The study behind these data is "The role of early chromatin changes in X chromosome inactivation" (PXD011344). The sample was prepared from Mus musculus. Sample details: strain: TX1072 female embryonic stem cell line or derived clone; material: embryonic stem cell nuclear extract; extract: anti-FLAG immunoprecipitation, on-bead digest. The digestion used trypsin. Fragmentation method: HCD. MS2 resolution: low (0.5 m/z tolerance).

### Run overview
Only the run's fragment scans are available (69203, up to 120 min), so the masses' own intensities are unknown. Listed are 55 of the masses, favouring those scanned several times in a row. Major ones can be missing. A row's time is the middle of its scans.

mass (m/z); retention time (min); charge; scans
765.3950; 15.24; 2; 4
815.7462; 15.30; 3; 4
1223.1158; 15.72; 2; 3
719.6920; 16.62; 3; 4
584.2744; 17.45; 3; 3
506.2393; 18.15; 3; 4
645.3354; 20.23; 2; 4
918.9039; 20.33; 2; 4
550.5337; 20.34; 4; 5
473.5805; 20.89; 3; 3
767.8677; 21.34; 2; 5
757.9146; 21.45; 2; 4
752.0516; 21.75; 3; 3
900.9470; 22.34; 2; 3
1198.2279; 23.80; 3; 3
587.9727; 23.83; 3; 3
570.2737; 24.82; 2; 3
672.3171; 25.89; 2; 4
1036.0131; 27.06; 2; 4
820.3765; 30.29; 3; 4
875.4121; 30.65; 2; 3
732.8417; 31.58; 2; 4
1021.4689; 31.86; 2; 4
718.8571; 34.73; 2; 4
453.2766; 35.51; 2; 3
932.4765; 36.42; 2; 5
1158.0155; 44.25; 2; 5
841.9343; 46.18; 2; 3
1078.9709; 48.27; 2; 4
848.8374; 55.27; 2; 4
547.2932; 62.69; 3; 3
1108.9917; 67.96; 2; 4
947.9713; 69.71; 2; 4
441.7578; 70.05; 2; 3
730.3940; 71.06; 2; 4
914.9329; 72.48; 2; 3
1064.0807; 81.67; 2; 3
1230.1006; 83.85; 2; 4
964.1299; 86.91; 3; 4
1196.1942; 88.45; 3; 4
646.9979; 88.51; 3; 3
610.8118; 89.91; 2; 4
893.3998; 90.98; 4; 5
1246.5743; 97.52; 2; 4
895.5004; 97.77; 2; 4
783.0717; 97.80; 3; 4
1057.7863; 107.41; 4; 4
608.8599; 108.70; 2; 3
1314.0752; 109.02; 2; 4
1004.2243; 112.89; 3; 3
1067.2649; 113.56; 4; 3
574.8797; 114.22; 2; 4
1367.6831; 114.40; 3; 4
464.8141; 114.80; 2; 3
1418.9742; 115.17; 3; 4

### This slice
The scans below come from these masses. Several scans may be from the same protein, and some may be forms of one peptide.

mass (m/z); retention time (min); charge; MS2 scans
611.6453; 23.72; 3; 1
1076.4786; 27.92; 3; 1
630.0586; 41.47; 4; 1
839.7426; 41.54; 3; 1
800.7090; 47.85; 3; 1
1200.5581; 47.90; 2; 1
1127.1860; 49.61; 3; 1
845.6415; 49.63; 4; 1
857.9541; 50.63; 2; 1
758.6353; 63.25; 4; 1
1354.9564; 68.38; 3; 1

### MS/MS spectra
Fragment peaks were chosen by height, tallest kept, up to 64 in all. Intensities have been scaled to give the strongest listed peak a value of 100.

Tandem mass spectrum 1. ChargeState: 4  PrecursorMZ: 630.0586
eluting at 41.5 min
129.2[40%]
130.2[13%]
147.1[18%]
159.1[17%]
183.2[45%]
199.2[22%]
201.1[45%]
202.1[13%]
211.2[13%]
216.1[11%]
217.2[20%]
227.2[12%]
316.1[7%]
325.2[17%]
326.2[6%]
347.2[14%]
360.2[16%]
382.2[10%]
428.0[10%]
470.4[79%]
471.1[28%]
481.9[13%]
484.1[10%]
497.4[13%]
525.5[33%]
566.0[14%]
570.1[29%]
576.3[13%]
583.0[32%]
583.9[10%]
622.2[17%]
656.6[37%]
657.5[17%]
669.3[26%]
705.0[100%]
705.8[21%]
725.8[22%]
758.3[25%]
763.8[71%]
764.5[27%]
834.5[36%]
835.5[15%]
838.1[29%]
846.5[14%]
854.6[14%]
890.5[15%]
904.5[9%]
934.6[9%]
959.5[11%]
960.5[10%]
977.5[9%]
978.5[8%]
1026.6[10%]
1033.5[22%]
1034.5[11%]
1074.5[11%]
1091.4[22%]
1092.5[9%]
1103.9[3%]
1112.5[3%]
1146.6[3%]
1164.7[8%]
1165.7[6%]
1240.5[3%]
What it could be:
#1 EVNGIHEESNPFDSKASESISLK 0.99
Fragment annotation: 147.1 [y1]; 347.2 [y3]; 834.5 [y8]; 481.9 [y9^2]; 525.5 [y10^2]; 1164.7 [y11]; 583.0 [y11^2]; 656.6 [y12^2]; 705.0 [y13^2]; 470.4 [y13^3]; 934.6 [y17^2]; 129.2 [y1-H2O]; 1146.6 [y11-H2O]; 211.2 [b2-H2O]; 325.2 [b3-H2O]; 890.5 [b8-H2O]; 1091.4 [b10-H2O]; 201.1 [a2]; 382.2 [b4-H2O or y7^2]; 725.8 [b13-H2O^2 or y20^3]; 763.8 [y21^3 or y7]; 835.5 [y8 13C]; 1165.7 [y11 13C]

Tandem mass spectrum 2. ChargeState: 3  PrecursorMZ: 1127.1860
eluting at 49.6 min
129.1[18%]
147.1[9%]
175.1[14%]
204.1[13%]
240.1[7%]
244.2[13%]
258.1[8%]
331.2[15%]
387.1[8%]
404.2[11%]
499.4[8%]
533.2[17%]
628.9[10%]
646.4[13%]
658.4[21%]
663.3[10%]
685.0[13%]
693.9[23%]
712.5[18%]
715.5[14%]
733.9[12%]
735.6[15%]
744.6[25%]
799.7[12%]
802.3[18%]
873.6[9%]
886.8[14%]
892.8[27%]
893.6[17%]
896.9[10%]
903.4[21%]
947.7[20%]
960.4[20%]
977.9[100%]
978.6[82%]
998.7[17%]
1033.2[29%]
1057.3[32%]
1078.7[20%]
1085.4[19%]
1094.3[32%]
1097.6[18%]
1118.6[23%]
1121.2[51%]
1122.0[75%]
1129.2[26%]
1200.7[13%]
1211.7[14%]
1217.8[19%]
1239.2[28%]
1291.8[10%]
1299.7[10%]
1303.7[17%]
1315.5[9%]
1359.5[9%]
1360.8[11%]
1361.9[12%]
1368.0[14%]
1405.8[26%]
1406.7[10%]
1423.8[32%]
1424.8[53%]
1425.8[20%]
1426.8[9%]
What it could be:
#1 AGEEDRGQLEDDAVYEDQSQKLQELEQEK 0.99
Fragment annotation: 147.1 [y1]; 404.2 [y3]; 533.2 [y4]; 646.4 [y5]; 903.4 [y7]; 744.6 [y12^2]; 1033.2 [y17^2]; 1361.9 [y23^2]; 960.4 [y24^3]; 129.1 [b2]; 258.1 [b3]; 387.1 [b4]; 715.5 [b7]; 1085.4 [b10]; 1200.7 [b11]; 1315.5 [b12]; 693.9 [b13^2]; 1118.6 [b20^2]; 1239.2 [b22^2]; 1368.0 [b24^2]; 1423.8 [b25^2]; 240.1 [b3-H2O]; 658.4 [b6 or b12^2]; 998.7 [y25^3 or y8-H2O]; 1078.7 [b28^3 or y27-H2O^3]; 1359.5 [y11 or b24-NH3^2]; 1121.2 [precursor-H2O^3]

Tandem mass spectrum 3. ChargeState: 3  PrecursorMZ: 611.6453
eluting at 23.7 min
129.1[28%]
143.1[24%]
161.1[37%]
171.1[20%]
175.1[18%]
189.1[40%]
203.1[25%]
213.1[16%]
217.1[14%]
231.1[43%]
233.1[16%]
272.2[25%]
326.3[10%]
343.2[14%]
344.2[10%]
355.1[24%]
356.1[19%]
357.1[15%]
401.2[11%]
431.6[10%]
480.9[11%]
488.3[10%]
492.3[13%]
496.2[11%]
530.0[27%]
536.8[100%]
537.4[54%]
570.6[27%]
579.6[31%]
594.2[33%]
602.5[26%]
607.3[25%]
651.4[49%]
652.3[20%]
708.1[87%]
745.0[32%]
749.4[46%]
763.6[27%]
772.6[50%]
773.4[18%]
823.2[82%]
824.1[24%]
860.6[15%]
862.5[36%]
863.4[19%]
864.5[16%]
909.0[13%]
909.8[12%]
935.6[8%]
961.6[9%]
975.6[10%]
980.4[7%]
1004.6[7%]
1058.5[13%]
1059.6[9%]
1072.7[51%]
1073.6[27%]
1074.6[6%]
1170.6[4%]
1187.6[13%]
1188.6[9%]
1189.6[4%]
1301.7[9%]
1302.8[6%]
What it could be:
#1 STTELNDPLIEKNGSSK 0.99
Fragment annotation: 492.3 [y5]; 749.4 [y7]; 862.5 [y8]; 431.6 [y8^2]; 975.6 [y9]; 488.3 [y9^2]; 326.3 [y9^3]; 1072.7 [y10]; 536.8 [y10^2]; 1187.6 [y11]; 594.2 [y11^2]; 1301.7 [y12]; 651.4 [y12^2]; 708.1 [y13^2]; 772.6 [y14^2]; 823.2 [y15^2]; 189.1 [b2]; 607.3 [b11^2]; 129.1 [y1-H2O]; 217.1 [y2-NH3]; 1170.6 [y11-NH3]; 763.6 [y14-H2O^2]; 171.1 [b2-H2O]; 272.2 [b3-H2O]; 401.2 [b4-H2O]; 161.1 [a2]; 863.4 [y8 13C]; 1073.6 [y10 13C]; 1188.6 [y11 13C]; 1302.8 [y12 13C]

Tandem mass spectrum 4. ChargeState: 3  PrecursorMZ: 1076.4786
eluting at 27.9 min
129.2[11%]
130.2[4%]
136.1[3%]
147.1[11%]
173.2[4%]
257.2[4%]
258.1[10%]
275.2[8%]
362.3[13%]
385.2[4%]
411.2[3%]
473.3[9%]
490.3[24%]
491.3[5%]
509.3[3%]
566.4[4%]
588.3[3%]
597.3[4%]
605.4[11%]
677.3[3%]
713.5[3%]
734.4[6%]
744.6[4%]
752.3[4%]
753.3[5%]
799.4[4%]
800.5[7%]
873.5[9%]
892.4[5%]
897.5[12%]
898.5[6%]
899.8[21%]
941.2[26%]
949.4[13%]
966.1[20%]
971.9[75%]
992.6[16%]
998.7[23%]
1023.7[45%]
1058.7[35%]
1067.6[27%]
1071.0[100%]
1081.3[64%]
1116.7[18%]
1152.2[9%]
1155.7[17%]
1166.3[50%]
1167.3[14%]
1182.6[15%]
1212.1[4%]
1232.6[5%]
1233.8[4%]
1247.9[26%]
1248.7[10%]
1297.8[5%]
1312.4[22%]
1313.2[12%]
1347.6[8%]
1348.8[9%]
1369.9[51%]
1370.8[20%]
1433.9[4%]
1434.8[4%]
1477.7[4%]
What it could be:
#1 SLDSEGTRAGEEDRGQLEDDAVYEDQSQK 0.99
Fragment annotation: 147.1 [y1]; 275.2 [y2]; 362.3 [y3]; 490.3 [y4]; 605.4 [y5]; 734.4 [y6]; 897.5 [y7]; 1067.6 [y9]; 1182.6 [y10]; 941.2 [y16^2]; 998.7 [y17^2]; 1348.8 [y24^2]; 899.8 [y24^3]; 971.9 [y26^3]; 1232.6 [b12]; 1347.6 [b13]; 966.1 [b18^2]; 1023.7 [b19^2]; 1081.3 [b20^2]; 1116.7 [b21^2]; 1166.3 [b22^2]; 1247.9 [b23^2]; 1312.4 [b24^2]; 1369.9 [b25^2]; 1433.9 [b26^2]; 129.2 [y1-H2O]; 257.2 [y2-H2O]; 258.1 [y2-NH3]; 473.3 [y4-NH3]; 588.3 [y5-NH3]; 385.2 [b4-H2O]; 892.4 [b17-H2O^2]; 173.2 [a2]; 136.1 [Y immonium]; 491.3 [y4 13C]; 898.5 [y7 13C]; 1233.8 [b12 13C]

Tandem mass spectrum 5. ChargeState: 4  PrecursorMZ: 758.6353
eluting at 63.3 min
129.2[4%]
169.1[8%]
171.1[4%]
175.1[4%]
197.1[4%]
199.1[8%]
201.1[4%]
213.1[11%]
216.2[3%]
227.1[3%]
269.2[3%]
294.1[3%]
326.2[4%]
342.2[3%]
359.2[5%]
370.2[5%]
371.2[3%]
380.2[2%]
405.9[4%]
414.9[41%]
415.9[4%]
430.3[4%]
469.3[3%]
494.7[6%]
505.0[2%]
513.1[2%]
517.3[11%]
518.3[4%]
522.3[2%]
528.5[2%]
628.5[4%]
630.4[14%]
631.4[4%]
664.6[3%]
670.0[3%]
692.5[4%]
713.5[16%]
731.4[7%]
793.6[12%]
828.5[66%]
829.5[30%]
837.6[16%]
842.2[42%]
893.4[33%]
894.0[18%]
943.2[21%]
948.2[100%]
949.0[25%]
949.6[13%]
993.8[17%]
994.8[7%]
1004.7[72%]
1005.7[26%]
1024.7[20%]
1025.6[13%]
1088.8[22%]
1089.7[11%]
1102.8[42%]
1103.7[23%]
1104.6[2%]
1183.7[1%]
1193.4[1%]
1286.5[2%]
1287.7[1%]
What it could be:
#1 RRSQFFEQGSSDSVAPDLPVPTLSAPSR 0.90
Fragment annotation: 175.1 [y1]; 359.2 [y3]; 430.3 [y4]; 517.3 [y5]; 630.4 [y6]; 731.4 [y7]; 828.5 [y8]; 414.9 [y8^2]; 1024.7 [y10]; 949.0 [y19^2]; 842.2 [b15^2]; 948.2 [b17^2]; 1004.7 [b18^2]; 1102.8 [b20^2]; 342.2 [y3-NH3]; 129.2 [a1]; 713.5 [b12^2 or y7-H2O]; 518.3 [y5 13C]; 631.4 [y6 13C]; 829.5 [y8 13C]; 1025.6 [y10 13C]

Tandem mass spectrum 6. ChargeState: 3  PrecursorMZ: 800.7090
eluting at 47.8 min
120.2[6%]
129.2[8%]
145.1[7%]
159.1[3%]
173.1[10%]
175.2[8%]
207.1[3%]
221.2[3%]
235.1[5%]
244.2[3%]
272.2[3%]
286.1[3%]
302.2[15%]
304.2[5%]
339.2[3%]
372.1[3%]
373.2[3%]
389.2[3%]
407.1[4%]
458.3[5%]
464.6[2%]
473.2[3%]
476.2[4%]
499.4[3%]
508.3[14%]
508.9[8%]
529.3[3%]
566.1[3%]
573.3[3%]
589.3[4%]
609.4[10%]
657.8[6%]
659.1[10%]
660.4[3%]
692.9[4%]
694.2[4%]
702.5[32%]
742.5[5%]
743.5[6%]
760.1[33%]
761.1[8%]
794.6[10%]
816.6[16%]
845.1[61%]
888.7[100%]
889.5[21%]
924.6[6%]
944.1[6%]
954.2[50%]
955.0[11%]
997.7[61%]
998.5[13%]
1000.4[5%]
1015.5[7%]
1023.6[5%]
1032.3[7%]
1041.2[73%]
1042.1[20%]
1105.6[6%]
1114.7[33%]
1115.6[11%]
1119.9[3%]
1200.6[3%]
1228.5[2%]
What it could be:
#1 ATFSSMSGLDSVSDSGEGRGSPLR 0.99
Fragment annotation: 175.2 [y1]; 529.3 [y5]; 742.5 [y7]; 1015.5 [y10]; 508.3 [y10^2]; 609.4 [y12^2]; 659.1 [y13^2]; 702.5 [y14^2]; 760.1 [y15^2]; 816.6 [y16^2]; 845.1 [y17^2]; 888.7 [y18^2]; 954.2 [y19^2]; 997.7 [y20^2]; 1041.2 [y21^2]; 1114.7 [y22^2]; 173.1 [b2]; 407.1 [b4]; 1200.6 [y12-NH3]; 302.2 [b3-H2O]; 389.2 [b4-H2O]; 476.2 [b5-H2O]; 794.6 [precursor-H2O^3]; 120.2 [F immonium]

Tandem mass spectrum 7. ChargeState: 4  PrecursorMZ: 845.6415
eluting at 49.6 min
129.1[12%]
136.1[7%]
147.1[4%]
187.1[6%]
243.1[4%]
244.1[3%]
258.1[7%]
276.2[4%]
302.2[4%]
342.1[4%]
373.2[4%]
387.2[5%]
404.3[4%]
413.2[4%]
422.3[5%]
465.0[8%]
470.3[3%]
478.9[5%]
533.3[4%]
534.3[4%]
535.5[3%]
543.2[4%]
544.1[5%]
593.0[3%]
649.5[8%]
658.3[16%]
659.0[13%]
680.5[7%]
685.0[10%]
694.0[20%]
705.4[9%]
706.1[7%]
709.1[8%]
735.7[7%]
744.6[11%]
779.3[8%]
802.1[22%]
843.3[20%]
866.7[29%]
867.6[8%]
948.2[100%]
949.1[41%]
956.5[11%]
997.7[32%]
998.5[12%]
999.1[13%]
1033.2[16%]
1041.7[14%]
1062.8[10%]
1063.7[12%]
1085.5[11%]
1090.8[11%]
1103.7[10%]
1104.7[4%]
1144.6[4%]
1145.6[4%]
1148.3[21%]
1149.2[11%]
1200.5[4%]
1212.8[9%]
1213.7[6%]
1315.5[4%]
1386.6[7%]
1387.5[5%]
The same neutral mass as scan 2, at another charge and at about the same time. Recurring here: that scan's b11, b12, b13^2, y1, y3, y4, y12^2 and y17^2.
What it could be:
#1 AGEEDRGQLEDDAVYEDQSQKLQELEQEK 0.99
Fragment annotation: 147.1 [y1]; 276.2 [y2]; 404.3 [y3]; 533.3 [y4]; 1144.6 [y9]; 680.5 [y11^2]; 744.6 [y12^2]; 802.1 [y13^2]; 866.7 [y14^2]; 948.2 [y15^2]; 997.7 [y16^2]; 1033.2 [y17^2]; 1090.8 [y18^2]; 1148.3 [y19^2]; 1212.8 [y20^2]; 1041.7 [y26^3]; 1103.7 [y28^3]; 129.1 [b2]; 658.3 [b6]; 843.3 [b8]; 422.3 [b8^2]; 956.5 [b9]; 478.9 [b9^2]; 1085.5 [b10]; 543.2 [b10^2]; 1200.5 [b11]; 1315.5 [b12]; 1386.6 [b13]; 694.0 [b13^2]; 649.5 [b12-H2O^2]; 136.1 [Y immonium]; 1387.5 [b13 13C]

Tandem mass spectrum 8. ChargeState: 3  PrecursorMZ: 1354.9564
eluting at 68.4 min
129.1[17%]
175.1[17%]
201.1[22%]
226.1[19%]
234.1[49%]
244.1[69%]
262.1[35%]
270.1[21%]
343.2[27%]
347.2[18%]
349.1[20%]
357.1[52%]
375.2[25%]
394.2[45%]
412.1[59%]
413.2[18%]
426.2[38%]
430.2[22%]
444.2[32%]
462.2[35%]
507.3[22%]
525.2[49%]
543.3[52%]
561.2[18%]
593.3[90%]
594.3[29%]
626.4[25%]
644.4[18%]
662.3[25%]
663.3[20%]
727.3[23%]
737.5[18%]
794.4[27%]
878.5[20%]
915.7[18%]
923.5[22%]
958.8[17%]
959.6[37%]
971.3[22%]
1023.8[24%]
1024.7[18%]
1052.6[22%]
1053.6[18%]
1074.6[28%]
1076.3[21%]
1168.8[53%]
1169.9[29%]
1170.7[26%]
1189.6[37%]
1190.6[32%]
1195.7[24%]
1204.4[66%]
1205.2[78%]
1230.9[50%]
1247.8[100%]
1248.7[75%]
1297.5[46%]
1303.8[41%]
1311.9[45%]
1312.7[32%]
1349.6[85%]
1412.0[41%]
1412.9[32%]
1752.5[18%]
What it could be:
#1 SSSLSVTTDFSESLQSPYTESKEVNGIHEESNPFDSK 0.99
Fragment annotation: 234.1 [y2]; 349.1 [y3]; 593.3 [y5]; 794.4 [y7]; 923.5 [y8]; 1052.6 [y9]; 1189.6 [y10]; 737.5 [y13^2]; 915.7 [y16^2]; 1023.8 [y18^2]; 1204.4 [y21^2]; 1247.8 [y22^2]; 1311.9 [y23^2]; 1412.0 [y25^2]; 175.1 [b2]; 262.1 [b3]; 375.2 [b4]; 462.2 [b5]; 561.2 [b6]; 662.3 [b7]; 878.5 [b9]; 129.1 [y1-H2O]; 357.1 [b4-H2O]; 444.2 [b5-H2O]; 543.3 [b6-H2O]; 644.4 [b7-H2O]; 347.2 [a4]; 958.8 [b18^2 or y17^2]; 594.3 [y5 13C]; 1053.6 [y9 13C]; 1190.6 [y10 13C]

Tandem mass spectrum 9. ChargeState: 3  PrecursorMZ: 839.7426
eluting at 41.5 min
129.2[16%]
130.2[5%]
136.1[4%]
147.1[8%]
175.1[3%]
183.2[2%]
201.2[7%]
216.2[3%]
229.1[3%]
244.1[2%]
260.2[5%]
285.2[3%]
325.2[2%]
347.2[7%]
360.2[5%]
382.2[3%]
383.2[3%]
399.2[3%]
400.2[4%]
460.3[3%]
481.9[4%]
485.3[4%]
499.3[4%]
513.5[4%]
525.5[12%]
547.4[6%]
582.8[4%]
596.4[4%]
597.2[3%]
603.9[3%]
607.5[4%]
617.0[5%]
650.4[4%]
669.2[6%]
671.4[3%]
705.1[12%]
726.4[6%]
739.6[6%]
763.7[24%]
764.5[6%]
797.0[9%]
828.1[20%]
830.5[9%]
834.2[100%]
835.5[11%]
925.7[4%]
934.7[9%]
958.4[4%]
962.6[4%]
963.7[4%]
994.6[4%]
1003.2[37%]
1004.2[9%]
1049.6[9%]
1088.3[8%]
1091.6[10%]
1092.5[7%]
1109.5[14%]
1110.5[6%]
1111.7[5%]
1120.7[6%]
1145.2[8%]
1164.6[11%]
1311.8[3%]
The same neutral mass as scan 1, at another charge and at about the same time. Shared peaks include that scan's y1, y3, y9^2, y10^2, y11, y11^2, y13^2 and y17^2.
What it could be:
#1 EVNGIHEESNPFDSKASESISLK 0.99
Fragment annotation: 147.1 [y1]; 260.2 [y2]; 347.2 [y3]; 460.3 [y4]; 547.4 [y5]; 962.6 [y9]; 481.9 [y9^2]; 1049.6 [y10]; 525.5 [y10^2]; 1164.6 [y11]; 582.8 [y11^2]; 1311.8 [y12]; 705.1 [y13^2]; 934.7 [y17^2]; 1003.2 [y18^2]; 1088.3 [y20^2]; 1145.2 [y21^2]; 763.7 [y21^3]; 229.1 [b2]; 400.2 [b4]; 650.4 [b6]; 1109.5 [b10]; 603.9 [b11^2]; 129.2 [y1-H2O]; 325.2 [b3-H2O]; 1091.6 [b10-H2O]; 201.2 [a2]; 485.3 [a5]; 797.0 [y22^3 or y15-NH3^2]; 1110.5 [b10 13C]

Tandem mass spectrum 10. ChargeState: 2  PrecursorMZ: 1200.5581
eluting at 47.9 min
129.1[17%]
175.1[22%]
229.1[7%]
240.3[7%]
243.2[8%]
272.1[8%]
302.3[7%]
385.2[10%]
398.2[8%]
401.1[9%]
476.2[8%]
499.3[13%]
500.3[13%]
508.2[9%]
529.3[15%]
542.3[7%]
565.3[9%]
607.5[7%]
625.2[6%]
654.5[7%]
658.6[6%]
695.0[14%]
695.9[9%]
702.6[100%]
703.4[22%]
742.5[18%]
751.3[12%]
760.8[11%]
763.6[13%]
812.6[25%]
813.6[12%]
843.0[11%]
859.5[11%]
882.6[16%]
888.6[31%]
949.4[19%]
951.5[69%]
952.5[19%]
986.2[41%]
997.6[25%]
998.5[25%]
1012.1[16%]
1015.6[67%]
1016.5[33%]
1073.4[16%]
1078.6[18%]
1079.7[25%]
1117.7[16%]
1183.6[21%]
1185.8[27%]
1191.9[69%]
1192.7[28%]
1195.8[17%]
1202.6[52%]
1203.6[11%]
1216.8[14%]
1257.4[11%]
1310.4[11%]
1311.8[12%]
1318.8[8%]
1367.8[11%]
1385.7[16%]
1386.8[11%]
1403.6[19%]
The same neutral mass as scan 6, in a different charge state and at about the same time. The peaks in common include scan 6's y1, y5, y7, y10, y14^2 and y18^2.
What it could be:
#1 ATFSSMSGLDSVSDSGEGRGSPLR 0.90
Fragment annotation: 175.1 [y1]; 385.2 [y3]; 529.3 [y5]; 742.5 [y7]; 1015.6 [y10]; 1403.6 [y14]; 702.6 [y14^2]; 888.6 [y18^2]; 625.2 [b6]; 1183.6 [b12]; 1385.7 [b14]; 302.3 [b3-H2O]; 476.2 [b5-H2O]; 607.5 [b6-H2O]; 751.3 [b8-H2O]; 1191.9 [precursor-H2O^2]; 1016.5 [y10 13C]

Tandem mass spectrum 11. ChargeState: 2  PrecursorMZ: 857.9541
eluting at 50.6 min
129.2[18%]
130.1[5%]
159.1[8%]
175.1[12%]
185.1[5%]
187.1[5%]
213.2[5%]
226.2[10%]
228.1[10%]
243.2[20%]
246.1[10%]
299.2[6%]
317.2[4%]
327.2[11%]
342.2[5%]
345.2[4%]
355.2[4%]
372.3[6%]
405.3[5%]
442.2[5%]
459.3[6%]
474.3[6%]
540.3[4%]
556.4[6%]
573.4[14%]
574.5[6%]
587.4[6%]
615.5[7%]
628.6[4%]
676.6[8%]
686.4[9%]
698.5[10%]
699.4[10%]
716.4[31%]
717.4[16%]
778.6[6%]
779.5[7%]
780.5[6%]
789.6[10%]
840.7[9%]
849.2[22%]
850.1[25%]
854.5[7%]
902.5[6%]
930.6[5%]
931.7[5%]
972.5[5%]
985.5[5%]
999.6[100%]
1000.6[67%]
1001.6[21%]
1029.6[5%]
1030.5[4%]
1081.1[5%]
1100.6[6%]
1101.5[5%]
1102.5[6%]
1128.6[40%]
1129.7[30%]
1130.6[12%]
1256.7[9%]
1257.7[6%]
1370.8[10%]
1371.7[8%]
What it could be:
#1 SASVNKEPICLPGIMR 0.99
Fragment annotation: 175.1 [y1]; 573.4 [y5]; 686.4 [y6]; 789.6 [y7]; 902.5 [y8]; 999.6 [y9]; 1128.6 [y10]; 1256.7 [y11]; 1370.8 [y12]; 159.1 [b2]; 246.1 [b3]; 345.2 [b4]; 587.4 [b6]; 716.4 [b7]; 1029.6 [b10]; 556.4 [y5-NH3]; 228.1 [b3-H2O]; 327.2 [b4-H2O]; 442.2 [b5-NH3]; 698.5 [b7-H2O]; 317.2 [a4]; 849.2 [precursor-H2O^2]; 574.5 [y5 13C]; 717.4 [b7 13C]; 1000.6 [y9 13C]; 1129.7 [y10 13C]; 1257.7 [y11 13C]; 1371.7 [y12 13C]

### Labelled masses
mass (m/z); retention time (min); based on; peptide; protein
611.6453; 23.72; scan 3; STTELNDPLIEKNGSSK; Lmo7
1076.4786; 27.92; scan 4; SLDSEGTRAGEEDRGQLEDDAVYEDQSQK; Lmo7
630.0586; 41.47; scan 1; EVNGIHEESNPFDSKASESISLK; Lmo7
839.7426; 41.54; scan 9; EVNGIHEESNPFDSKASESISLK; Lmo7
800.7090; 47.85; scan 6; ATFSSMSGLDSVSDSGEGRGSPLR; Lmo7
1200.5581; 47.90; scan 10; ATFSSMSGLDSVSDSGEGRGSPLR; Lmo7
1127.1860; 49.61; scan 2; AGEEDRGQLEDDAVYEDQSQKLQELEQEK; Lmo7
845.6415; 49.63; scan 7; AGEEDRGQLEDDAVYEDQSQKLQELEQEK; Lmo7
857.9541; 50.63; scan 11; SASVNKEPICLPGIMR; Lmo7
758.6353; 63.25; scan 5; RRSQFFEQGSSDSVAPDLPVPTLSAPSR; Lmo7
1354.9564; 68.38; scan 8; SSSLSVTTDFSESLQSPYTESKEVNGIHEESNPFDSK; Lmo7

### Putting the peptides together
- Scans 1, 2, 3, 4, 5, 6, 7, 8, 9, 10 and 11: 8 peptides of LIM domain only 7 (Lmo7, E9PYF4). These scans cover residues 1000-1023, 1141-1185, 1189-1216, 1303-1339, 1446-1462 and 1514-1529 of its 1699 residues.